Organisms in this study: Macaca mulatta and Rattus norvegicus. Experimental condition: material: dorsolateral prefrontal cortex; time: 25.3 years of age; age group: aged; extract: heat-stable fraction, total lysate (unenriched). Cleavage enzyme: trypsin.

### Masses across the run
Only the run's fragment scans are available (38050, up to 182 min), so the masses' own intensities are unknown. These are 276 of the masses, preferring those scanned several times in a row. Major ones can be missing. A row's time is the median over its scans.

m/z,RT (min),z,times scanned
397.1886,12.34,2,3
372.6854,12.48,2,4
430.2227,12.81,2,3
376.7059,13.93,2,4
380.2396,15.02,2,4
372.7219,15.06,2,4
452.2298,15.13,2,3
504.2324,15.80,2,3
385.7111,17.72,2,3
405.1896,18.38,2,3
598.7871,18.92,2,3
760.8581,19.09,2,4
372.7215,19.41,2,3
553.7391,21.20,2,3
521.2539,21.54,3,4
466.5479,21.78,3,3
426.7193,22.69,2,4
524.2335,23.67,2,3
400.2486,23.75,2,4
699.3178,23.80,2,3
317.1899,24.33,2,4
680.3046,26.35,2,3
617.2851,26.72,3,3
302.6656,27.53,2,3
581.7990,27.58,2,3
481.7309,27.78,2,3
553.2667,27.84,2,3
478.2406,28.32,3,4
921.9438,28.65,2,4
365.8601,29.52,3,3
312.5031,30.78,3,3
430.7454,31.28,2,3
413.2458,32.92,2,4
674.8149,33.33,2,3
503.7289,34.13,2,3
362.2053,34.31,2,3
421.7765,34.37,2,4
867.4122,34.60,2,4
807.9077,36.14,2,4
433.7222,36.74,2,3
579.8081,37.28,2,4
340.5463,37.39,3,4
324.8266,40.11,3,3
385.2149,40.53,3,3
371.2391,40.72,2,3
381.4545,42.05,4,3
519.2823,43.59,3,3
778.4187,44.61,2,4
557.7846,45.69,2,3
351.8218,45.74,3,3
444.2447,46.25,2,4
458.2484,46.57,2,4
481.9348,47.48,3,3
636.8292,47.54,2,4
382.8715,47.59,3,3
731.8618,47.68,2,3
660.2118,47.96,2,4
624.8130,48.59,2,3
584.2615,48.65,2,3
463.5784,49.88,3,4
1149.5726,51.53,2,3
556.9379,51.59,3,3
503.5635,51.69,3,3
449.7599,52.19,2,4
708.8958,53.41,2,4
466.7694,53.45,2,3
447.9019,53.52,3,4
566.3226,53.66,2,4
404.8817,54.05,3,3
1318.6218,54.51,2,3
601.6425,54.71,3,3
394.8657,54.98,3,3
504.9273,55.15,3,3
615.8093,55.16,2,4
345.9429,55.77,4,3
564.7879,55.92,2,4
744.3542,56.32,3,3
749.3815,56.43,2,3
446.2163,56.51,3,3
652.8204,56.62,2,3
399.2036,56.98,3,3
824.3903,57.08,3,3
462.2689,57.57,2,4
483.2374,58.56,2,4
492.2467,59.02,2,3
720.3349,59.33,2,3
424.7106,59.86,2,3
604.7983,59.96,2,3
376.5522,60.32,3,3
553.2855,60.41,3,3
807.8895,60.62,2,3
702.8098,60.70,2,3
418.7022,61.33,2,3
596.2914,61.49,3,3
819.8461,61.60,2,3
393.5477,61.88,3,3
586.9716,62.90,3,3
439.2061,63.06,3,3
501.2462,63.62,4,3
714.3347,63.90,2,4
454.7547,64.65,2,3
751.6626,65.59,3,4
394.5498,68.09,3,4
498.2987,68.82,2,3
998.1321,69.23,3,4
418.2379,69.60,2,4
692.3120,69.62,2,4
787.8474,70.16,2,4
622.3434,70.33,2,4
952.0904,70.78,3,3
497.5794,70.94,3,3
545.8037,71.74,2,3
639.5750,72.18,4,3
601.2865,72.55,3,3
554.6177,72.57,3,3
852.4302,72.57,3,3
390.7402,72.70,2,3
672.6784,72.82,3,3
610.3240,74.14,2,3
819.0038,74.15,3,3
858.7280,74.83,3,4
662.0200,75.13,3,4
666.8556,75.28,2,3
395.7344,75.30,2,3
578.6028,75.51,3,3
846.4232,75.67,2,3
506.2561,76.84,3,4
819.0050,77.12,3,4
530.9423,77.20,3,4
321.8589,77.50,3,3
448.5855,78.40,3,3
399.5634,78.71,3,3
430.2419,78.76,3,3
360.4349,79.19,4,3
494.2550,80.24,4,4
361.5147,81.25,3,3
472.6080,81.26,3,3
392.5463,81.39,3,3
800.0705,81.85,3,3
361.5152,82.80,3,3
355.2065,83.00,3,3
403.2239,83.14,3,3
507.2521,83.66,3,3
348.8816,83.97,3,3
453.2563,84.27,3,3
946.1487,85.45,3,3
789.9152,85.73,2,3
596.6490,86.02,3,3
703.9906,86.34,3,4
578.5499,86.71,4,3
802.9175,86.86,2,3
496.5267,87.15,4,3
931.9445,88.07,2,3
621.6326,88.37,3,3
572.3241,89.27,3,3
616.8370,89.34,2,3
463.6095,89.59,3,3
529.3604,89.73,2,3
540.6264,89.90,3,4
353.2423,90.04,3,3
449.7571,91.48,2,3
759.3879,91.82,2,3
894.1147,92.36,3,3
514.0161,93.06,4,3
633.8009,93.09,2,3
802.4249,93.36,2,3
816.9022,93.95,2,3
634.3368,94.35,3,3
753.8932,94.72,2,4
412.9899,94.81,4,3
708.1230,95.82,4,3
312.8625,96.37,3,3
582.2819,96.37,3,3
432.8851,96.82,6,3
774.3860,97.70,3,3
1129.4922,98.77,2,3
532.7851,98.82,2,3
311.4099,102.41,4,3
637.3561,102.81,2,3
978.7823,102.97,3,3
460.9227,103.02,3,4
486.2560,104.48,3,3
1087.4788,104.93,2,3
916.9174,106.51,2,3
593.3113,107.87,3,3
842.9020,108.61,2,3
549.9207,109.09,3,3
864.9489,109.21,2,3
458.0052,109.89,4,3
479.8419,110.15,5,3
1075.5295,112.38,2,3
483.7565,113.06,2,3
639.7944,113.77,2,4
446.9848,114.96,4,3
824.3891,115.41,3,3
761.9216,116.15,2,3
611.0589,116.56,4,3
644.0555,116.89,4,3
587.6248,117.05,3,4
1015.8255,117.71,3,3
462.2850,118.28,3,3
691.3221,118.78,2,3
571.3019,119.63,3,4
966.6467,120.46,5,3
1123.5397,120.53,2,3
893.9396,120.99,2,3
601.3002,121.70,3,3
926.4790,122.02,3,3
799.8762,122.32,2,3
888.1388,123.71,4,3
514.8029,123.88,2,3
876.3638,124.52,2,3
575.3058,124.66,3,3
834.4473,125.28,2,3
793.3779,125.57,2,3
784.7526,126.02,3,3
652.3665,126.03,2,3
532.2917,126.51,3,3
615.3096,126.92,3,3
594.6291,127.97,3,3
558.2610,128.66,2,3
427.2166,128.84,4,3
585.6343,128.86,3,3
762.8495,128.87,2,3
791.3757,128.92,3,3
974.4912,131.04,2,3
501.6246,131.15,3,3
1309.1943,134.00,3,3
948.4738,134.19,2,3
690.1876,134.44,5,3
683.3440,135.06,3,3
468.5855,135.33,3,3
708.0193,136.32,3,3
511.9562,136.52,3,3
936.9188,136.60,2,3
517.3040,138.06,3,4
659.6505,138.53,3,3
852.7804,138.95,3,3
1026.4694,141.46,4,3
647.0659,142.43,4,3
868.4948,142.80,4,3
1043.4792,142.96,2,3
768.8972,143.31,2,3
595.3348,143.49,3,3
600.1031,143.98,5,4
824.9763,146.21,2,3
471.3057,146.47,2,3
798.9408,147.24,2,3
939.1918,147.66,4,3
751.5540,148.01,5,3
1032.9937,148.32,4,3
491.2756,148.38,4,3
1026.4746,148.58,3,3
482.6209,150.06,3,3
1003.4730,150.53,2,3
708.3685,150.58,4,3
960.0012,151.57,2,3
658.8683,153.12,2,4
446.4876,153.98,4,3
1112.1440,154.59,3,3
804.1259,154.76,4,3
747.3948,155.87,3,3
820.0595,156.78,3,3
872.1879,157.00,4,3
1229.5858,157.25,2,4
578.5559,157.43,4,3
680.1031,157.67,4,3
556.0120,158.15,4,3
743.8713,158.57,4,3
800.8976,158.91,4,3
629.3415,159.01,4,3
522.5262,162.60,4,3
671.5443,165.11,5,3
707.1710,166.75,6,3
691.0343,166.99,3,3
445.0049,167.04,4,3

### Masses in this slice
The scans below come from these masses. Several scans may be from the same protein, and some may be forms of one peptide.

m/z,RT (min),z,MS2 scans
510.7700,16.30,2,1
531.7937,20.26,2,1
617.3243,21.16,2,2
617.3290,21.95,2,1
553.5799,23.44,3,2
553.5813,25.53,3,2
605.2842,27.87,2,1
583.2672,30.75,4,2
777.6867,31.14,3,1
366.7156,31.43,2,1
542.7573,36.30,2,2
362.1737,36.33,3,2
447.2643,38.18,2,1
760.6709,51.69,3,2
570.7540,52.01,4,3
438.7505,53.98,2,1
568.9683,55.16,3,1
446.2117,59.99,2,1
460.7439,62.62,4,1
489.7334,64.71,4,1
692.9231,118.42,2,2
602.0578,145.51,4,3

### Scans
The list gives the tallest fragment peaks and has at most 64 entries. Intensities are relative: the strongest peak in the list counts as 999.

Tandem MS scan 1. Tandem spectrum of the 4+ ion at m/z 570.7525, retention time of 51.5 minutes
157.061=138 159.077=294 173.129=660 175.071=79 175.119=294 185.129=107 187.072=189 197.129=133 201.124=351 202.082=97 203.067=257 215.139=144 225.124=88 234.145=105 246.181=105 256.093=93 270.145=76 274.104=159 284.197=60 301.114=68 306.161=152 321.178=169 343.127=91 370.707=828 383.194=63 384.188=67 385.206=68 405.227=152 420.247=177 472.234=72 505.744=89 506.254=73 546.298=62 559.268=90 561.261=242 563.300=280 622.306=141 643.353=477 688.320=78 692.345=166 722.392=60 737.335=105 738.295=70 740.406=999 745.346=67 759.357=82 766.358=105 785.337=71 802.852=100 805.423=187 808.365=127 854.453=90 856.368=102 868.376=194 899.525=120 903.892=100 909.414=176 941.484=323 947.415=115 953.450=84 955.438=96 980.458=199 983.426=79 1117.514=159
Assignments:
| m/z | ion |
|---|---|
| 234.15 | y2 |
| 321.18 | y3 |
| 420.25 | y4 |
| 622.31 | y6 |
| 737.34 | y7 |
| 808.37 | y8 |
| 909.41 | y9 |
| 980.46 | y10 |
| 1117.51 | y11 |
| 559.27 | y11++ |
| 745.35 | y14++ |
| 802.85 | y15++ |
| 868.38 | y16++ |
| 903.89 | y17++ |
| 947.42 | y18++ |
| 201.12 | b2 |
| 173.13 | a2 |
| 256.09 | internal-SDA-H2O |
| 274.10 | internal-SDA |
ID: LSDASAMDEDKHATADSDVSSK, 99%
Source protein: BTB/POZ domain-containing protein 8 (C1H1orf146, A0A5F8A6B3)
Probably co-isolated: SISNPPGSNLR, charge 2, m/z 571.30; its peaks: y1 175.12, y5 546.30, y6 643.35, y7 740.41, y8 854.45, y9 941.48

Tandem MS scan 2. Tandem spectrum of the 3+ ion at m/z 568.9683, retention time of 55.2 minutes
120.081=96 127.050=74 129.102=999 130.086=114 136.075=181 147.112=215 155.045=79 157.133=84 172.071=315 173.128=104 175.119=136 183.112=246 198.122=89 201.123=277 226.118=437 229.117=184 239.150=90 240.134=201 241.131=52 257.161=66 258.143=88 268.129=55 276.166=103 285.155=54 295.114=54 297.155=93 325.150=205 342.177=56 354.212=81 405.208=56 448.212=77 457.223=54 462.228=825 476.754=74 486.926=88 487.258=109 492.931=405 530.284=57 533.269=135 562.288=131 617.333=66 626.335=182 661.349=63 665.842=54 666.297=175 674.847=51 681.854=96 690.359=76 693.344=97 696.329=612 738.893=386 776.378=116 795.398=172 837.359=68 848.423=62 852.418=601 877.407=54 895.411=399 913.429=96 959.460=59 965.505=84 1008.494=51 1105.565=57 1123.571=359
Assignments:
| m/z | ion |
|---|---|
| 147.11 | y1 |
| 661.35 | y5 |
| 776.38 | y6 |
| 913.43 | y7 |
| 457.22 | y7++ |
| 1123.57 | y9 |
| 562.29 | y9++ |
| 626.34 | y10++ |
| 690.36 | y11++ |
| 738.89 | y12++ |
| 492.93 | y12+++ |
| 229.12 | b2 |
| 129.10 | y1-H2O |
| 130.09 | y1-NH3 |
| 258.14 | y2-H2O |
| 895.41 | y7-H2O |
| 448.21 | y7-H2O++ |
| 1008.49 | y8-H2O |
| 1105.57 | y9-H2O |
| 617.33 | y10-H2O++ |
| 681.85 | y11-NH3++ |
| 201.12 | a2 |
| 354.21 | internal-PQK |
ID: LDPQKPLHDQEKEK, 99%
Source protein: BTB/POZ domain-containing protein 8 (C1H1orf146, A0A5F8A6B3)

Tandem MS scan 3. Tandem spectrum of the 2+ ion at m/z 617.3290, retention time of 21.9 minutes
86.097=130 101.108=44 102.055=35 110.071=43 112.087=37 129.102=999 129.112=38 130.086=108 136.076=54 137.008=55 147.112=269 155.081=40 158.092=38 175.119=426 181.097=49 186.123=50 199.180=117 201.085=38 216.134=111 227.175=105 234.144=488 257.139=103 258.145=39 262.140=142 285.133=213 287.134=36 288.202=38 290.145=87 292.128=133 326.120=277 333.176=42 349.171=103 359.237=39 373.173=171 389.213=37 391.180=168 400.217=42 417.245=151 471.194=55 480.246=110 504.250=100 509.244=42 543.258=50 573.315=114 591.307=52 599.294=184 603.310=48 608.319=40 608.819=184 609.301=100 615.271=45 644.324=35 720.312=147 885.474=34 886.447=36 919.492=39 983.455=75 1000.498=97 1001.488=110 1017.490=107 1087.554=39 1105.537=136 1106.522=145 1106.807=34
Assignments:
| m/z | ion |
|---|---|
| 147.11 | y1 |
| 234.14 | y2 |
| 349.17 | y3 |
| 591.31 | y5 |
| 919.49 | y8 |
| 1105.54 | y10 |
| 186.12 | b2 |
| 885.47 | b8 |
| 1000.50 | b9 |
| 129.10 | y1-H2O |
| 130.09 | y1-NH3 |
| 216.13 | y2-H2O |
| 101.11 | a1 |
| 608.32 | p-H2O++ |
| 608.82 | p-NH3++ |
| 86.10 | Imm-L/I |
| 102.06 | Imm-E |
ID: KGETLNNKDSK, 90%
Source protein: BTB/POZ domain-containing protein 8 (C1H1orf146, A0A5F8A6B3)

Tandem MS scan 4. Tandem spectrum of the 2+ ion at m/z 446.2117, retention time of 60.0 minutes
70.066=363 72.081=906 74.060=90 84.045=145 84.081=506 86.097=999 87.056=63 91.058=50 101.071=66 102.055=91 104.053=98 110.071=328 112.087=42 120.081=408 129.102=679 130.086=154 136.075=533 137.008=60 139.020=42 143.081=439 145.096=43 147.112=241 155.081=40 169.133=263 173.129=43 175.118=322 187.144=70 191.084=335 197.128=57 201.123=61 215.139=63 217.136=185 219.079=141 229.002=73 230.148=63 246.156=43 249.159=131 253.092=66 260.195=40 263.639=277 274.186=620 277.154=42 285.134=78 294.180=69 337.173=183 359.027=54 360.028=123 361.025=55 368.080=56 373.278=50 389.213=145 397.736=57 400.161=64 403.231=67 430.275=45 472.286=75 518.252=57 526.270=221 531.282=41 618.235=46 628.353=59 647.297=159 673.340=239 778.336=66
Assignments:
| m/z | ion |
|---|---|
| 175.12 | y1 |
| 274.19 | y2 |
| 389.21 | y3 |
| 526.27 | y4 |
| 263.64 | y4++ |
| 673.34 | y5 |
| 337.17 | y5++ |
| 219.08 | b2 |
| 618.24 | b5 |
| 191.08 | a2 |
| 400.16 | internal-FHD |
| 72.08 | Imm-V |
| 104.05 | Imm-M |
| 110.07 | Imm-H |
| 112.09 | Imm-R-NH3 |
| 120.08 | Imm-F |
ID: SMFHDVR, 98%
Source protein: BTB/POZ domain-containing protein 8 (C1H1orf146, A0A5F8A6B3)

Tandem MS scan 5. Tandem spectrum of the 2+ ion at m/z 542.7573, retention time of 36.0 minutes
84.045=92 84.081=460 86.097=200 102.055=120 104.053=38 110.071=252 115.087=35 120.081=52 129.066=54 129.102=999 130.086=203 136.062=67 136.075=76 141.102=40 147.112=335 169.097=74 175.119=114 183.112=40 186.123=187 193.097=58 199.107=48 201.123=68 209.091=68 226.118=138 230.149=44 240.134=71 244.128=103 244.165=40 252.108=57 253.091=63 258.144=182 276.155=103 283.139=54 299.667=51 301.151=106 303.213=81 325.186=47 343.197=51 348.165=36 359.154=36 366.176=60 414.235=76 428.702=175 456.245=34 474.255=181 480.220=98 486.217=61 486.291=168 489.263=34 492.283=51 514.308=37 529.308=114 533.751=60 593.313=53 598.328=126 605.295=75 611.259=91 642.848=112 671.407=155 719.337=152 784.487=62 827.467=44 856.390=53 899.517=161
Assignments:
| m/z | ion |
|---|---|
| 147.11 | y1 |
| 276.16 | y2 |
| 474.26 | y4 |
| 605.30 | y5 |
| 719.34 | y6 |
| 856.39 | y7 |
| 428.70 | y7++ |
| 486.22 | y8++ |
| 366.18 | b3 |
| 480.22 | b4 |
| 611.26 | b5 |
| 129.10 | y1-H2O |
| 130.09 | y1-NH3 |
| 258.14 | y2-H2O |
| 456.25 | y4-H2O |
| 348.17 | b3-H2O |
| 201.12 | a2 |
| 533.75 | p-H2O++ |
| 84.05 | Imm-E-H2O |
| 84.08 | Imm-K-NH3 |
| 86.10 | Imm-L/I |
| 102.06 | Imm-E |
| 104.05 | Imm-M |
| 110.07 | Imm-H |
ID: LDHNMPTEK, 99%
Source protein: BTB/POZ domain-containing protein 8 (C1H1orf146, A0A5F8A6B3)
Probably co-isolated: GKDIGKPIEK, charge 2, m/z 542.82; its peaks: b2 186.12, b3 301.15, b4 414.24, y4 486.29, y6 671.41, y7 784.49, y8 899.52

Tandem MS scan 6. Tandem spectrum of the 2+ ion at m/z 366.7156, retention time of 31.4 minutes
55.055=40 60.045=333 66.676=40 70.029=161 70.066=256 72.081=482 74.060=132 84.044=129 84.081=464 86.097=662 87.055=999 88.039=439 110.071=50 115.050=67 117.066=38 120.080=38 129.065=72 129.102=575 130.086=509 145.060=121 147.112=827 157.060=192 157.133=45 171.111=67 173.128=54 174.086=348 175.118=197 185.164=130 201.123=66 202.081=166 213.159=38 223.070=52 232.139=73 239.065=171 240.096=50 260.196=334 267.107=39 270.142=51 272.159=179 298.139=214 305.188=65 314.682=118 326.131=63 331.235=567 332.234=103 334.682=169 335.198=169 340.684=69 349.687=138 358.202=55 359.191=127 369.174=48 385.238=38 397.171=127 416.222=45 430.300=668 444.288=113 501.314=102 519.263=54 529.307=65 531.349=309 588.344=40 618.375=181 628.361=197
Assignments:
| m/z | ion |
|---|---|
| 147.11 | y1 |
| 260.20 | y2 |
| 331.24 | y3 |
| 430.30 | y4 |
| 531.35 | y5 |
| 618.38 | y6 |
| 202.08 | b2 |
| 129.10 | y1-H2O |
| 130.09 | y1-NH3 |
| 87.06 | a1 |
| 174.09 | a2 |
| 358.20 | p-NH3++ |
| 171.11 | internal-VA |
| 173.13 | internal-TV-CO |
| 201.12 | internal-TV |
| 272.16 | internal-TVA |
| 359.19 | internal-STVA |
| 60.05 | Imm-S |
| 72.08 | Imm-V |
| 74.06 | Imm-T |
| 84.08 | Imm-K-NH3 |
| 86.10 | Imm-L/I |
ID: NSTVAIK, 99%
Source protein: BTB/POZ domain-containing protein 8 (C1H1orf146, A0A5F8A6B3)

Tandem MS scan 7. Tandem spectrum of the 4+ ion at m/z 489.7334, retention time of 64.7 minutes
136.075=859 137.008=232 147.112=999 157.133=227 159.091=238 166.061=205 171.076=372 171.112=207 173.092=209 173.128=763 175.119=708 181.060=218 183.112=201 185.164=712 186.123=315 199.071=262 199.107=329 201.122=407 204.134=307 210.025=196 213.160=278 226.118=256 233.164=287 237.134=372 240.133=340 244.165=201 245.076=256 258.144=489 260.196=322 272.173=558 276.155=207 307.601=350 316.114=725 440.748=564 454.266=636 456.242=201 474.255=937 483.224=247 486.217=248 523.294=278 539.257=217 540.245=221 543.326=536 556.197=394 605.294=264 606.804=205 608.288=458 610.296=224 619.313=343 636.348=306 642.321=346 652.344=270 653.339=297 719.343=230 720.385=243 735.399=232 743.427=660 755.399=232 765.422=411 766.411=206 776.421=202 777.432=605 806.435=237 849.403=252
Against scan 5, this peptide measures about 871.40 Da heavier. Recurring here: that scan's y1, y2, y4, y5, y6 and y8++.
Assignments:
| m/z | ion |
|---|---|
| 147.11 | y1 |
| 276.16 | y2 |
| 474.26 | y4 |
| 605.29 | y5 |
| 719.34 | y6 |
| 486.22 | y8++ |
| 606.80 | y10++ |
| 642.32 | y11++ |
| 258.14 | y2-H2O |
| 456.24 | y4-H2O |
| 199.07 | b2-NH3 |
| 556.20 | b5-H2O |
ID: QSDENVAKLDHNMPTEK, 99%
Source protein: BTB/POZ domain-containing protein 8 (C1H1orf146, A0A5F8A6B3)

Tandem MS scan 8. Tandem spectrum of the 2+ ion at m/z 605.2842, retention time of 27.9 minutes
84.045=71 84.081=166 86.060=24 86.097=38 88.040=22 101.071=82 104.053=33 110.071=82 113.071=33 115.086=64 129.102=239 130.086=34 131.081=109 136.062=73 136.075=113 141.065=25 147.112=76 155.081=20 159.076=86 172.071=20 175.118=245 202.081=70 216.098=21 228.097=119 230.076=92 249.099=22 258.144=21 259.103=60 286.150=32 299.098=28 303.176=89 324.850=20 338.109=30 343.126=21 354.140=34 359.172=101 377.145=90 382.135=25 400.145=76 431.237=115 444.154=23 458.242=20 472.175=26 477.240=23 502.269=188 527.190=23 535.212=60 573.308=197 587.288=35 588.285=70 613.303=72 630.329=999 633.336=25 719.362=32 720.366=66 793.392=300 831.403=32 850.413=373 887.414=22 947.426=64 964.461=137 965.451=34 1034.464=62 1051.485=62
Assignments:
| m/z | ion |
|---|---|
| 175.12 | y1 |
| 303.18 | y2 |
| 431.24 | y3 |
| 502.27 | y4 |
| 573.31 | y5 |
| 630.33 | y6 |
| 793.39 | y7 |
| 850.41 | y8 |
| 964.46 | y9 |
| 1051.49 | y10 |
| 159.08 | b2 |
| 286.15 | y2-NH3 |
| 613.30 | y6-NH3 |
| 947.43 | y9-NH3 |
| 1034.46 | y10-NH3 |
| 141.07 | b2-H2O |
| 228.10 | b3-H2O |
| 343.13 | b4-NH3 |
| 400.15 | b5-NH3 |
| 131.08 | a2 |
| 172.07 | internal-NG |
| 202.08 | internal-SN |
| 259.10 | internal-SNG |
| 84.05 | Imm-Q-NH3 |
| 101.07 | Imm-Q |
| 136.08 | Imm-Y |
ID: GTSNGYGAAQQR, 99%
Source protein: BTB/POZ domain-containing protein 8 (C1H1orf146, A0A5F8A6B3)

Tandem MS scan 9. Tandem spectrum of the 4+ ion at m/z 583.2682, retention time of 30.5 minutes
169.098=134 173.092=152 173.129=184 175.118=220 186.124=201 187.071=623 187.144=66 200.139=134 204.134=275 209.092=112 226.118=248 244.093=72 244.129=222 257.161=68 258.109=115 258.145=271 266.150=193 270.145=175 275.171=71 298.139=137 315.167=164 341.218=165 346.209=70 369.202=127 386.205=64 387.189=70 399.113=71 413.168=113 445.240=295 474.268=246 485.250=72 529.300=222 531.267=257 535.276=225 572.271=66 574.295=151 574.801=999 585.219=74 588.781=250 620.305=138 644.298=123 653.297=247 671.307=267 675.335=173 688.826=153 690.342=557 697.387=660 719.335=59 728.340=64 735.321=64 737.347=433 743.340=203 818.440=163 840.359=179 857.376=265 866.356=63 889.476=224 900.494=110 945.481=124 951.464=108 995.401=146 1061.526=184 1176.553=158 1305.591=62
Assignments:
| m/z | ion |
|---|---|
| 275.17 | y2 |
| 346.21 | y3 |
| 474.27 | y4 |
| 690.34 | y6 |
| 818.44 | y7 |
| 889.48 | y8 |
| 445.24 | y8++ |
| 1061.53 | y10 |
| 531.27 | y10++ |
| 1176.55 | y11 |
| 588.78 | y11++ |
| 1305.59 | y12 |
| 653.30 | y12++ |
| 688.83 | y13++ |
| 737.35 | y14++ |
| 187.07 | b2 |
| 258.11 | b3 |
| 743.34 | b8 |
| 857.38 | b9 |
| 257.16 | y2-H2O |
| 258.15 | y2-NH3 |
| 572.27 | y5-NH3 |
| 644.30 | y12-H2O++ |
| 728.34 | y14-H2O++ |
| 840.36 | b9-NH3 |
| 169.10 | internal-PA |
| 186.12 | internal-GK |
| 200.14 | internal-AK |
| 244.09 | internal-DQ |
| 244.13 | internal-KD |
| 298.14 | internal-PAE |
| 315.17 | internal-KDA |
| 413.17 | internal-PAED |
| 585.22 | internal-PAEDGD |
ID: ADAGKDANNPAEDGDAKTDQAQK, 99%
Source protein: Non-histone chromosomal protein HMG-17 (Hmgn2, P18437, Rattus norvegicus)

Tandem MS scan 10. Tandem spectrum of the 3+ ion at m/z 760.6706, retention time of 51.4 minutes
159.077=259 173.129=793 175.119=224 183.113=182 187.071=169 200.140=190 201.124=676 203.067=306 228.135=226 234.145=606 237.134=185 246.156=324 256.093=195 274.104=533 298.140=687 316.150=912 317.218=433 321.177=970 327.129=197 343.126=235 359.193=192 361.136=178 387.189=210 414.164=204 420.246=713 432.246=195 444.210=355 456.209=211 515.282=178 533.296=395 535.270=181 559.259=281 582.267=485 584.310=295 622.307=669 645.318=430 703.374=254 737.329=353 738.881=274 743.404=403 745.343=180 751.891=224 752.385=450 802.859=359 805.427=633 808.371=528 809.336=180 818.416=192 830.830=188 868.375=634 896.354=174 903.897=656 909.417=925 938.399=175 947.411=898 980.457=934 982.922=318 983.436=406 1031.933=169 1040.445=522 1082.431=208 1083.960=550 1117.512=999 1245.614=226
Same neutral mass as scan 1, in a different charge state and at about the same time. Recurring here: that scan's y10, y11, y11++, y14++, y15++, y16++, y17++ and y18++.
Assignments:
| m/z | ion |
|---|---|
| 234.15 | y2 |
| 321.18 | y3 |
| 420.25 | y4 |
| 535.27 | y5 |
| 622.31 | y6 |
| 737.33 | y7 |
| 808.37 | y8 |
| 909.42 | y9 |
| 980.46 | y10 |
| 1117.51 | y11 |
| 559.26 | y11++ |
| 1245.61 | y12 |
| 745.34 | y14++ |
| 802.86 | y15++ |
| 868.38 | y16++ |
| 903.90 | y17++ |
| 947.41 | y18++ |
| 982.92 | y19++ |
| 1040.45 | y20++ |
| 1083.96 | y21++ |
| 201.12 | b2 |
| 316.15 | b3 |
| 387.19 | b4 |
| 938.40 | y18-H2O++ |
| 1031.93 | y20-NH3++ |
| 183.11 | b2-H2O |
| 298.14 | b3-H2O |
| 456.21 | b5-H2O |
| 173.13 | a2 |
| 359.19 | a4 |
| 159.08 | internal-AS |
| 187.07 | internal-DA |
| 203.07 | internal-SD |
| 256.09 | internal-SDA-H2O |
| 274.10 | internal-SDA |
| 361.14 | internal-SDAS |
ID: LSDASAMDEDKHATADSDVSSK, 99%
Source protein: BTB/POZ domain-containing protein 8 (C1H1orf146, A0A5F8A6B3)

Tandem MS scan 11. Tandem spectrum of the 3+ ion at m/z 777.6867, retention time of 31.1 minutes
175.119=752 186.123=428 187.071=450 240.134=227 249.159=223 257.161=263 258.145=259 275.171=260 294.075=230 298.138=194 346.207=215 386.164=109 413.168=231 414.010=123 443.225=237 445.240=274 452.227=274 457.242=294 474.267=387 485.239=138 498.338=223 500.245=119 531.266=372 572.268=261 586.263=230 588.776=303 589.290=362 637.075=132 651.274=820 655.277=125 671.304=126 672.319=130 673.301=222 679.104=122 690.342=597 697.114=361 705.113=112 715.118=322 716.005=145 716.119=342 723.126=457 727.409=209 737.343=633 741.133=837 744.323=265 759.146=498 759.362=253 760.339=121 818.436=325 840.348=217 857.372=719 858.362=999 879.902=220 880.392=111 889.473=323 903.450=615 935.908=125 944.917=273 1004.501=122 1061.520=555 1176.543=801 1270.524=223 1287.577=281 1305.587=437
Relative to scan 9, this peptide measures about 0.99 Da heavier. Shared peaks include scan 9's y8, y8++, y10, y10++, y11, y11++, y12 and y14++. Moved by the same mass: that scan's b8 to 744.32, b9 to 858.36.
Assignments:
| m/z | ion |
|---|---|
| 275.17 | y2 |
| 346.21 | y3 |
| 474.27 | y4 |
| 589.29 | y5 |
| 690.34 | y6 |
| 818.44 | y7 |
| 889.47 | y8 |
| 445.24 | y8++ |
| 1004.50 | y9 |
| 1061.52 | y10 |
| 531.27 | y10++ |
| 1176.54 | y11 |
| 588.78 | y11++ |
| 1305.59 | y12 |
| 737.34 | y14++ |
| 944.92 | y18++ |
| 187.07 | b2 |
| 443.23 | b5 |
| 744.32 | b8 |
| 858.36 | b9 |
| 1270.52 | b13 |
| 257.16 | y2-H2O |
| 258.15 | y2-NH3 |
| 457.24 | y4-NH3 |
| 572.27 | y5-NH3 |
| 1287.58 | y12-H2O |
| 935.91 | y18-H2O++ |
| 840.35 | b9-H2O |
| 186.12 | internal-GK |
| 298.14 | internal-PAE |
| 413.17 | internal-PAED |
ID: ADAGKDAN[+0.9840]NPAEDGDAKTDQAQK, 60%; else ADAGKDANNPAEDGDAKTDQAQK selected as M+1, 20%; else ADAGKDANN[+0.9840]PAEDGDAKTDQAQK, 15%
Source protein: Non-histone chromosomal protein HMG-17 (Hmgn2, P18437, Rattus norvegicus)

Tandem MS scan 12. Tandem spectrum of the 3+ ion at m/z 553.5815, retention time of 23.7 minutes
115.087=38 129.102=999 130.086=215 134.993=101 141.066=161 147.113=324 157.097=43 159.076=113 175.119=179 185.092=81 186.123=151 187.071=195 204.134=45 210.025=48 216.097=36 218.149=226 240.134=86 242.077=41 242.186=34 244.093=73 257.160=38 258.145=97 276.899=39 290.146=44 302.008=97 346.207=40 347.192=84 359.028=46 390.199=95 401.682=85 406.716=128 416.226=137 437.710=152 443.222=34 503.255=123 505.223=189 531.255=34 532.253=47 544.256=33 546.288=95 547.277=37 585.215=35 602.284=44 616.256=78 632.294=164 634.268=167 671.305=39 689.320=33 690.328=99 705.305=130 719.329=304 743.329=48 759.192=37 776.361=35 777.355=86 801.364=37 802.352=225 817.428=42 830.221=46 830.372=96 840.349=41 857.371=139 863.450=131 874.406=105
Compared with scan 9, this peptide measures about 671.32 Da lighter. Shared peaks include scan 9's b2, b8 and b9. Shifted by that mass, divided by the ion's charge: that scan's y8 to 218.15 (y2 here), y10 to 390.20 (y4 here), y11 to 505.22 (y5 here), y12 to 634.27 (y6 here), y14++ to 401.68 (y8++ here).
Assignments:
| m/z | ion |
|---|---|
| 147.11 | y1 |
| 218.15 | y2 |
| 390.20 | y4 |
| 505.22 | y5 |
| 634.27 | y6 |
| 705.31 | y7 |
| 802.35 | y8 |
| 401.68 | y8++ |
| 187.07 | b2 |
| 443.22 | b5 |
| 743.33 | b8 |
| 857.37 | b9 |
| 129.10 | y1-H2O |
| 130.09 | y1-NH3 |
| 616.26 | y6-H2O |
| 840.35 | b9-NH3 |
| 159.08 | a2 |
| 244.09 | internal-DAG |
| 257.16 | internal-AGK |
| 585.22 | internal-PAEDGD |
ID: ADAGKDANNPAEDGDAK, 99%
Source protein: Non-histone chromosomal protein HMG-17 (Hmgn2, P18437, Rattus norvegicus)

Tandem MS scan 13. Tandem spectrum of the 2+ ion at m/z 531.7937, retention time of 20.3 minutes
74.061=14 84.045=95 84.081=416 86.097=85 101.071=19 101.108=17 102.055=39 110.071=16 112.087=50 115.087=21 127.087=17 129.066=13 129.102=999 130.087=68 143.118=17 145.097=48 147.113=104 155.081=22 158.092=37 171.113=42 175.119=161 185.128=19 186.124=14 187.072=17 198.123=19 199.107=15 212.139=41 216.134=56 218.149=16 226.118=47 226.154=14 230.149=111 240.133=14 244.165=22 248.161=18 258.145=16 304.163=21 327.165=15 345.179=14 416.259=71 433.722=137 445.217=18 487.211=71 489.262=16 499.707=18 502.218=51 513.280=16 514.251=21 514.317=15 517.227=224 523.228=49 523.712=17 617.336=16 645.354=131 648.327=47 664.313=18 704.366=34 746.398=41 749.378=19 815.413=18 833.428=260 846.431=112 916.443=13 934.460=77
Assignments:
| m/z | ion |
|---|---|
| 147.11 | y1 |
| 248.16 | y2 |
| 645.35 | y6 |
| 746.40 | y7 |
| 833.43 | y8 |
| 230.15 | b2 |
| 258.15 | b5++ |
| 815.41 | b8 |
| 129.10 | y1-H2O |
| 130.09 | y1-NH3 |
| 212.14 | b2-H2O |
| 74.06 | a1 |
| 84.08 | Imm-K-NH3 |
| 101.11 | Imm-K |
ID: TKSTPSNVTK, 99%
Source protein: BTB/POZ domain-containing protein 8 (C1H1orf146, A0A5F8A6B3)

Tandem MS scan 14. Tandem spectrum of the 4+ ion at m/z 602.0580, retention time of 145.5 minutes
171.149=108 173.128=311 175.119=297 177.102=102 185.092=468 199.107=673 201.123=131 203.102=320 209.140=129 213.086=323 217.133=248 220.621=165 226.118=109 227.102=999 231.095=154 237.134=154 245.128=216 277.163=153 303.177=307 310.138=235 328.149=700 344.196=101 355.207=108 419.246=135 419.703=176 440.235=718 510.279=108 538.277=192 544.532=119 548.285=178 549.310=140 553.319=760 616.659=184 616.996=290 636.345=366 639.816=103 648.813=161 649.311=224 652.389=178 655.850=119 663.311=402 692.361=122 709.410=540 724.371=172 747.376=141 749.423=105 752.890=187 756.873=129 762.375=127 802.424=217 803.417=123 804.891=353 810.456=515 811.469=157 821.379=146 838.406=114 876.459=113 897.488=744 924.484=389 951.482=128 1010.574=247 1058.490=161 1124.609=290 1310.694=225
Assignments:
| m/z | ion |
|---|---|
| 175.12 | y1 |
| 303.18 | y2 |
| 440.24 | y3 |
| 220.62 | y3++ |
| 553.32 | y4 |
| 277.16 | y4++ |
| 652.39 | y5 |
| 709.41 | y6 |
| 355.21 | y6++ |
| 810.46 | y7 |
| 897.49 | y8 |
| 1010.57 | y9 |
| 1124.61 | y10 |
| 1310.69 | y11 |
| 655.85 | y11++ |
| 752.89 | y13++ |
| 802.42 | y14++ |
| 924.48 | y16++ |
| 616.66 | y16+++ |
| 544.53 | y19++++ |
| 231.10 | b2 |
| 328.15 | b3 |
| 213.09 | b2-H2O |
| 310.14 | b3-H2O |
| 203.10 | a2 |
| 173.13 | internal-LS-CO |
| 199.11 | internal-TP |
| 201.12 | internal-LS |
| 217.13 | internal-PF-CO |
| 227.10 | internal-PE |
| 245.13 | internal-PF |
| 344.20 | internal-PFV |
| 538.28 | internal-PFVGH |
| 617.00 | y16+++ iso1 |
ID: ETPETPFVGHWNLSTGVLHQR, 99%
Source protein: BTB/POZ domain-containing protein 8 (C1H1orf146, A0A5F8A6B3)

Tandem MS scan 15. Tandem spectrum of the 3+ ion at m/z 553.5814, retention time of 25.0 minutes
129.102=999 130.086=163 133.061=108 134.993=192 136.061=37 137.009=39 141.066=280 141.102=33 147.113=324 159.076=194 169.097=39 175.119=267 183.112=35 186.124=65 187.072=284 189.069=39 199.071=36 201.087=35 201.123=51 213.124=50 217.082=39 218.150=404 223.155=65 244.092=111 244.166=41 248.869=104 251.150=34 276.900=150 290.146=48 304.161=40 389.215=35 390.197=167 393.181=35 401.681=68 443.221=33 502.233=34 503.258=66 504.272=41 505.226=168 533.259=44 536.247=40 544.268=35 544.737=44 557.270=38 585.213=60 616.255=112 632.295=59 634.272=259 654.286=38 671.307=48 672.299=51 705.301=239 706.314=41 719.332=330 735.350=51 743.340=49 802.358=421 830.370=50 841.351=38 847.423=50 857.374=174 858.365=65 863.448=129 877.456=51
Same precursor as scan 12. The peaks in common include that scan's y1, y2, y4, y5, y6, y7, y8 and y8++.
Assignments:
| m/z | ion |
|---|---|
| 147.11 | y1 |
| 218.15 | y2 |
| 390.20 | y4 |
| 505.23 | y5 |
| 634.27 | y6 |
| 705.30 | y7 |
| 802.36 | y8 |
| 401.68 | y8++ |
| 187.07 | b2 |
| 443.22 | b5 |
| 743.34 | b8 |
| 857.37 | b9 |
| 129.10 | y1-H2O |
| 130.09 | y1-NH3 |
| 201.12 | y2-NH3 |
| 616.26 | y6-H2O |
| 159.08 | a2 |
| 141.10 | internal-PA-CO |
| 169.10 | internal-PA |
| 186.12 | internal-GK |
| 201.09 | internal-AE |
| 244.09 | internal-DAG |
| 585.21 | internal-PAEDGD |
ID: ADAGKDANNPAEDGDAK, 98%
Source protein: Non-histone chromosomal protein HMG-17 (Hmgn2, P18437, Rattus norvegicus)

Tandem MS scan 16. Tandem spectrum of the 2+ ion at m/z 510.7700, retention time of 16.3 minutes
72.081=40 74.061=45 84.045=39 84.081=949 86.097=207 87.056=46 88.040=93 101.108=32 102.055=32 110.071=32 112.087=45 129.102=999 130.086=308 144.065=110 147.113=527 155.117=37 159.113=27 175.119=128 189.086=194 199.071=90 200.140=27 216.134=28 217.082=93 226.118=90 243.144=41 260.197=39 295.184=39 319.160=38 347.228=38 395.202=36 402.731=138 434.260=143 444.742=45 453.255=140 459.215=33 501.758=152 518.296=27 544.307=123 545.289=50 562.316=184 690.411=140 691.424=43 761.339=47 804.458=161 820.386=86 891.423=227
Assignments:
| m/z | ion |
|---|---|
| 147.11 | y1 |
| 260.20 | y2 |
| 347.23 | y3 |
| 434.26 | y4 |
| 562.32 | y5 |
| 690.41 | y6 |
| 804.46 | y7 |
| 402.73 | y7++ |
| 453.26 | y8++ |
| 217.08 | b2 |
| 459.22 | b4 |
| 761.34 | b7 |
| 129.10 | y1-H2O |
| 130.09 | y1-NH3 |
| 544.31 | y5-H2O |
| 545.29 | y5-NH3 |
| 444.74 | y8-NH3++ |
| 199.07 | b2-H2O |
| 88.04 | a1 |
| 189.09 | a2 |
| 501.76 | p-H2O++ |
| 243.14 | internal-NK |
| 74.06 | Imm-T |
| 84.05 | Imm-Q-NH3 |
| 84.08 | Imm-K-NH3 |
| 86.10 | Imm-L/I |
| 87.06 | Imm-N |
| 101.11 | Imm-K |
ID: DTNKQSSIK, 99%
Source protein: BTB/POZ domain-containing protein 8 (C1H1orf146, A0A5F8A6B3)

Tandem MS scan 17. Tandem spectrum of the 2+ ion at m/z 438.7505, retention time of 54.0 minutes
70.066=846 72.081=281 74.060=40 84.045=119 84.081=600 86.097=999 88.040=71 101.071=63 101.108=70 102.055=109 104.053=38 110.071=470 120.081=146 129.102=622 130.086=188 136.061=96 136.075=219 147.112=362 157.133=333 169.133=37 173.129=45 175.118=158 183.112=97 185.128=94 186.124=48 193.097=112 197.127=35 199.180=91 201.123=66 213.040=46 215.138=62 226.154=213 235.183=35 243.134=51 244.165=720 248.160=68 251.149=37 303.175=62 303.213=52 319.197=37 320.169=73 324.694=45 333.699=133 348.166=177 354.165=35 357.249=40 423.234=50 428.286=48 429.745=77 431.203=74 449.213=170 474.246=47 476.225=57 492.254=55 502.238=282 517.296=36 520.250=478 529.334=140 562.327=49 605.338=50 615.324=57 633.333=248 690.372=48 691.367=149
Assignments:
| m/z | ion |
|---|---|
| 147.11 | y1 |
| 244.17 | y2 |
| 357.25 | y3 |
| 428.29 | y4 |
| 529.33 | y5 |
| 333.70 | y6++ |
| 348.17 | b3 |
| 449.21 | b4 |
| 520.25 | b5 |
| 633.33 | b6 |
| 129.10 | y1-H2O |
| 130.09 | y1-NH3 |
| 226.15 | y2-H2O |
| 324.69 | y6-H2O++ |
| 193.10 | b2-H2O |
| 431.20 | b4-H2O |
| 502.24 | b5-H2O |
| 615.32 | b6-H2O |
| 84.05 | a1 |
| 183.11 | a2 |
| 320.17 | a3 |
| 492.25 | a5 |
| 605.34 | a6 |
| 429.75 | p-H2O++ |
| 157.13 | internal-AL-CO |
| 185.13 | internal-AL |
| 423.23 | internal-HTAL |
| 70.07 | Imm-P |
| 72.08 | Imm-V |
| 74.06 | Imm-T |
| 84.08 | Imm-K-NH3 |
| 86.10 | Imm-L/I |
| 101.07 | Imm-Q |
| 101.11 | Imm-K |
| 110.07 | Imm-H |
ID: [-17.0265]-QVHTALPK, 99%
Source protein: BTB/POZ domain-containing protein 8 (C1H1orf146, A0A5F8A6B3)

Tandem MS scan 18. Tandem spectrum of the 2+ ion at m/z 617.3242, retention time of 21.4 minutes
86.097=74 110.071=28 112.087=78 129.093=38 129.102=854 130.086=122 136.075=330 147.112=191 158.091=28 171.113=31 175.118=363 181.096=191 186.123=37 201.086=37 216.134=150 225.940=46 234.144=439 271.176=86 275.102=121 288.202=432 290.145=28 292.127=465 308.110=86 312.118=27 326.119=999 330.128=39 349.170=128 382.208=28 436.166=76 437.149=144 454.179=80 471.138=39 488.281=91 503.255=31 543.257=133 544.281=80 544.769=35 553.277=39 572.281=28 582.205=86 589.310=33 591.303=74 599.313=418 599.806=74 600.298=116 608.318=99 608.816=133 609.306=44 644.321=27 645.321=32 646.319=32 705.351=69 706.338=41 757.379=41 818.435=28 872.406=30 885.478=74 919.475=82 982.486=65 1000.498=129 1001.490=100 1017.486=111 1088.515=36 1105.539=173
Same precursor as scan 3. Shared peaks include scan 3's b8, b9, y1, y2, y3, y5, y8 and y10.
Assignments:
| m/z | ion |
|---|---|
| 147.11 | y1 |
| 234.14 | y2 |
| 349.17 | y3 |
| 591.30 | y5 |
| 705.35 | y6 |
| 818.44 | y7 |
| 919.48 | y8 |
| 1105.54 | y10 |
| 553.28 | y10++ |
| 186.12 | b2 |
| 757.38 | b7 |
| 885.48 | b8 |
| 1000.50 | b9 |
| 129.10 | y1-H2O |
| 130.09 | y1-NH3 |
| 216.13 | y2-H2O |
| 1088.52 | y10-NH3 |
| 544.77 | y10-NH3++ |
| 982.49 | b9-H2O |
| 608.32 | p-H2O++ |
| 608.82 | p-NH3++ |
| 86.10 | Imm-L/I |
ID: KGETLNNKDSK, 99%
Source protein: BTB/POZ domain-containing protein 8 (C1H1orf146, A0A5F8A6B3)

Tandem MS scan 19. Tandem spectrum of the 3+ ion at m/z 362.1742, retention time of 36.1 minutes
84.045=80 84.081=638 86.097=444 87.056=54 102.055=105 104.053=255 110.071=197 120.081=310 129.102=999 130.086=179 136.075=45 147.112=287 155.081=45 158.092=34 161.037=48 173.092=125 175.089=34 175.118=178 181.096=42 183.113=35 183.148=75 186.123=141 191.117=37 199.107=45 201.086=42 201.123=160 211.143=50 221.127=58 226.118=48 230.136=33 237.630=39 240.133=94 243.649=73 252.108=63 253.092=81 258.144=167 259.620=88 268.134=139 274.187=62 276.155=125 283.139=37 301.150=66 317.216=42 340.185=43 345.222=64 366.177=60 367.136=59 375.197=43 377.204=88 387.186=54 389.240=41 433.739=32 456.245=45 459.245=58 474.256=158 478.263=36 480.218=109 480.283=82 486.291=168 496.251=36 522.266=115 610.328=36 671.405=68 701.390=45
The same neutral mass as scan 5, at another charge and at about the same time. Shared peaks include that scan's b3, b4, y1, y2 and y4.
Assignments:
| m/z | ion |
|---|---|
| 147.11 | y1 |
| 276.16 | y2 |
| 377.20 | y3 |
| 474.26 | y4 |
| 237.63 | y4++ |
| 366.18 | b3 |
| 480.22 | b4 |
| 129.10 | y1-H2O |
| 130.09 | y1-NH3 |
| 258.14 | y2-H2O |
| 456.25 | y4-H2O |
| 201.12 | a2 |
| 367.14 | internal-DHN |
| 84.05 | Imm-E-H2O |
| 84.08 | Imm-K-NH3 |
| 86.10 | Imm-L/I |
| 87.06 | Imm-N |
| 102.06 | Imm-E |
| 104.05 | Imm-M |
| 110.07 | Imm-H |
ID: LDHNMPTEK, 99%
Source protein: BTB/POZ domain-containing protein 8 (C1H1orf146, A0A5F8A6B3)
Probably co-isolated: GKDIGKPIEK, charge 3, m/z 362.22; its peaks: b2 186.12, b3 301.15, y3 389.24, y4 486.29, y6 671.41

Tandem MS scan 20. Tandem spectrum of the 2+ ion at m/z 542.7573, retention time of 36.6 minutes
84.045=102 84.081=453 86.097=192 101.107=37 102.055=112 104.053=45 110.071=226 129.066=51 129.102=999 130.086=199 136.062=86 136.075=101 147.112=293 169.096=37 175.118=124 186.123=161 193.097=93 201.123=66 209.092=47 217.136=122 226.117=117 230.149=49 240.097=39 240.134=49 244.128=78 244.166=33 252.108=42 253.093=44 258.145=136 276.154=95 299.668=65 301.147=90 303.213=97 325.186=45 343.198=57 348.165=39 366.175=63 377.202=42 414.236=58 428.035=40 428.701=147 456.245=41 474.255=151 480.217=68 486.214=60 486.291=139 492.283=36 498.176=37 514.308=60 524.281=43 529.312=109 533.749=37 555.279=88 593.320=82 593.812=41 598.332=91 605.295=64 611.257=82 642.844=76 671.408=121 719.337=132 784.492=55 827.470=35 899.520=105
The same precursor as scan 5. Shared peaks include scan 5's b5, y1, y2, y4, y5, y6, y7++ and y8++.
Assignments:
| m/z | ion |
|---|---|
| 147.11 | y1 |
| 276.15 | y2 |
| 377.20 | y3 |
| 474.26 | y4 |
| 605.30 | y5 |
| 719.34 | y6 |
| 428.70 | y7++ |
| 486.21 | y8++ |
| 366.18 | b3 |
| 480.22 | b4 |
| 611.26 | b5 |
| 129.10 | y1-H2O |
| 130.09 | y1-NH3 |
| 258.15 | y2-H2O |
| 456.25 | y4-H2O |
| 348.17 | b3-H2O |
| 201.12 | a2 |
| 533.75 | p-H2O++ |
| 498.18 | internal-DHNM |
| 84.05 | Imm-E-H2O |
| 84.08 | Imm-K-NH3 |
| 86.10 | Imm-L/I |
| 101.11 | Imm-K |
| 102.06 | Imm-E |
| 104.05 | Imm-M |
| 110.07 | Imm-H |
ID: LDHNMPTEK, 99%
Source protein: BTB/POZ domain-containing protein 8 (C1H1orf146, A0A5F8A6B3)

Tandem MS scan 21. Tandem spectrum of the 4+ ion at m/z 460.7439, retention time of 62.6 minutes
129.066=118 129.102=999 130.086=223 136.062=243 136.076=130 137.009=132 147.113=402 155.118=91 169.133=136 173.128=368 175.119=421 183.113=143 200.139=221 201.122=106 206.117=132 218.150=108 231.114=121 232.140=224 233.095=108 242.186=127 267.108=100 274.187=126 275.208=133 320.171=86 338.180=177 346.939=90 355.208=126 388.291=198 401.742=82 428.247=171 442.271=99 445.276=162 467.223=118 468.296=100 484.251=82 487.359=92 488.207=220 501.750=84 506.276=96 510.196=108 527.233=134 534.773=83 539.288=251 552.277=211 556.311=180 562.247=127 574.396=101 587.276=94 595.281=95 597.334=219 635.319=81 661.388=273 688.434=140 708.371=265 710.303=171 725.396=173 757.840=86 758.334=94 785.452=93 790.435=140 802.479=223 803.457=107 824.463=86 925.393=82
Assignments:
| m/z | ion |
|---|---|
| 147.11 | y1 |
| 275.21 | y2 |
| 388.29 | y3 |
| 487.36 | y4 |
| 574.40 | y5 |
| 688.43 | y6 |
| 802.48 | y7 |
| 401.74 | y7++ |
| 201.12 | b2 |
| 338.18 | b3 |
| 467.22 | b4 |
| 595.28 | b5 |
| 710.30 | b6 |
| 925.39 | b8 |
| 129.10 | y1-H2O |
| 130.09 | y1-NH3 |
| 785.45 | y7-NH3 |
| 183.11 | b2-H2O |
| 320.17 | b3-H2O |
| 173.13 | a2 |
| 510.20 | internal-HEQD |
ID: SIHEQDTNINNSVLKK, 99%
Source protein: BTB/POZ domain-containing protein 8 (C1H1orf146, A0A5F8A6B3)

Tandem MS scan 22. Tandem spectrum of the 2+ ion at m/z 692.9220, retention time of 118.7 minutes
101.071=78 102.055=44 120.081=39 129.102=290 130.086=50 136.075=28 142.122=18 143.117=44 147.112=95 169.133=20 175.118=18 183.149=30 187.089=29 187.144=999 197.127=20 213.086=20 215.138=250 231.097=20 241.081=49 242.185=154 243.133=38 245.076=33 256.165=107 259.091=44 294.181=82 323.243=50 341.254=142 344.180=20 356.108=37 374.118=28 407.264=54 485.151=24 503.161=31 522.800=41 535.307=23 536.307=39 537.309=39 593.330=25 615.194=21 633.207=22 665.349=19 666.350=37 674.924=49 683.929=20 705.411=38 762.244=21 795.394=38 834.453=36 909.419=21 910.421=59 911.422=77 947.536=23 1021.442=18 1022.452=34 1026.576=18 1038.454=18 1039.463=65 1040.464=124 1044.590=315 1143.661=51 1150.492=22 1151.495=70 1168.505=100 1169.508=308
Assignments:
| m/z | ion |
|---|---|
| 147.11 | y1 |
| 535.31 | y5 |
| 705.41 | y7 |
| 834.45 | y8 |
| 947.54 | y9 |
| 1044.59 | y10 |
| 522.80 | y10++ |
| 1143.66 | y11 |
| 242.19 | b2 |
| 341.25 | b3 |
| 129.10 | y1-H2O |
| 130.09 | y1-NH3 |
| 1026.58 | y10-H2O |
| 323.24 | b3-H2O |
| 102.06 | Imm-E |
ID: LKVPLEGLTISSK, 99%
Source protein: BTB/POZ domain-containing protein 8 (C1H1orf146, A0A5F8A6B3)
Probably co-isolated: TLEEDEEELFK, charge 2, m/z 691.32; its peaks: b2 215.14, y2 294.18, b3 344.18, y3 407.26, y4 536.31, y5 665.35, y7 909.42, y8 1038.45

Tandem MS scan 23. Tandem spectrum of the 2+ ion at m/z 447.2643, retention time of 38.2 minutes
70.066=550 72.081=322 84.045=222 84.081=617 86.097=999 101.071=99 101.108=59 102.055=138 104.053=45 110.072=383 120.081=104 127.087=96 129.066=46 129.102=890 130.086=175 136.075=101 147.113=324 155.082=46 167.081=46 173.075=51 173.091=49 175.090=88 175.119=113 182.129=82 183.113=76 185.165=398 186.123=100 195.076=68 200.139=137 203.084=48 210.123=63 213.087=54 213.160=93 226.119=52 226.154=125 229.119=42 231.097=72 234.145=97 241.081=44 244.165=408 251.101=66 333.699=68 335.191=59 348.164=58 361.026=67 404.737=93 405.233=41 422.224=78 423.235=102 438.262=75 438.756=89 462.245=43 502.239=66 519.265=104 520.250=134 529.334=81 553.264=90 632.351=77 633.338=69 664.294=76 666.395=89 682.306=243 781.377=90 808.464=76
Against scan 17, this peptide measures about 17.03 Da heavier. Recurring here: scan 17's y1, y2, y5 and y6++.
Assignments:
| m/z | ion |
|---|---|
| 147.11 | y1 |
| 244.17 | y2 |
| 529.33 | y5 |
| 666.40 | y6 |
| 333.70 | y6++ |
| 129.10 | y1-H2O |
| 130.09 | y1-NH3 |
| 226.15 | y2-H2O |
| 210.12 | b2-H2O |
| 348.16 | b3-NH3 |
| 519.27 | b5-H2O |
| 520.25 | b5-NH3 |
| 632.35 | b6-H2O |
| 633.34 | b6-NH3 |
| 101.07 | a1 |
| 200.14 | a2 |
| 438.26 | p-H2O++ |
| 155.08 | internal-TA-H2O |
| 173.09 | internal-TA |
| 423.24 | internal-HTAL |
| 70.07 | Imm-P |
| 72.08 | Imm-V |
| 84.05 | Imm-Q-NH3 |
| 84.08 | Imm-K-NH3 |
| 86.10 | Imm-L/I |
| 101.11 | Imm-K |
| 110.07 | Imm-H |
ID: QVHTALPK, 99%
Source protein: BTB/POZ domain-containing protein 8 (C1H1orf146, A0A5F8A6B3)
Probably co-isolated: IVEMSTSK, charge 2, m/z 447.73; its peaks: b2 213.16, y2 234.15, y3 335.19, y4 422.22, y5 553.26, y6 682.31, y7 781.38

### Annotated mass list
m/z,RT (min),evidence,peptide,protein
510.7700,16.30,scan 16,DTNKQSSIK,C1H1orf146
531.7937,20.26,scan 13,TKSTPSNVTK,C1H1orf146
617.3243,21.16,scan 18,KGETLNNKDSK,C1H1orf146
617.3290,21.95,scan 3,KGETLNNKDSK,C1H1orf146
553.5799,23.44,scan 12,ADAGKDANNPAEDGDAK,Hmgn2
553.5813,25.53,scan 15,ADAGKDANNPAEDGDAK,Hmgn2
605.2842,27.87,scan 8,GTSNGYGAAQQR,C1H1orf146
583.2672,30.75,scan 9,ADAGKDANNPAEDGDAKTDQAQK,Hmgn2
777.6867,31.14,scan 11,ADAGKDAN[+0.9840]NPAEDGDAKTDQAQK (modification uncertain),Hmgn2
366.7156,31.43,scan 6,NSTVAIK,C1H1orf146
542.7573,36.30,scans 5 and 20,LDHNMPTEK,C1H1orf146
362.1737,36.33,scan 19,LDHNMPTEK,C1H1orf146
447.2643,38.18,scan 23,QVHTALPK,C1H1orf146
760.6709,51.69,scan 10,LSDASAMDEDKHATADSDVSSK,C1H1orf146
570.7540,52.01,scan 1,LSDASAMDEDKHATADSDVSSK,C1H1orf146
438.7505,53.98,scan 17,[-17.0265]-QVHTALPK,C1H1orf146
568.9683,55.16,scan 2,LDPQKPLHDQEKEK,C1H1orf146
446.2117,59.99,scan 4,SMFHDVR,C1H1orf146
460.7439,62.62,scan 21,SIHEQDTNINNSVLKK,C1H1orf146
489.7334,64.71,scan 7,QSDENVAKLDHNMPTEK,C1H1orf146
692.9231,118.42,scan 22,LKVPLEGLTISSK,C1H1orf146
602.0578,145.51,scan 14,ETPETPFVGHWNLSTGVLHQR,C1H1orf146

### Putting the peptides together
- Scans 1, 2, 3, 4, 5, 6, 7, 8, 10, 13, 14, 16, 17, 18, 19, 20, 21, 22 and 23: 14 peptides of BTB/POZ domain-containing protein 8 (C1H1orf146, A0A5F8A6B3). These scans cover residues 952-958, 974-989, 1008-1029, 1049-1065, 1075-1082, 1099-1109, 1139-1145, 1181-1194, 1303-1311, 1337-1371 and 1396-1416 of its 1964 residues.
- Scans 9, 11, 12 and 15: 2 peptides of Non-histone chromosomal protein HMG-17 (Hmgn2, P18437, Rattus norvegicus). These scans cover residues 60-82 of its 90 residues.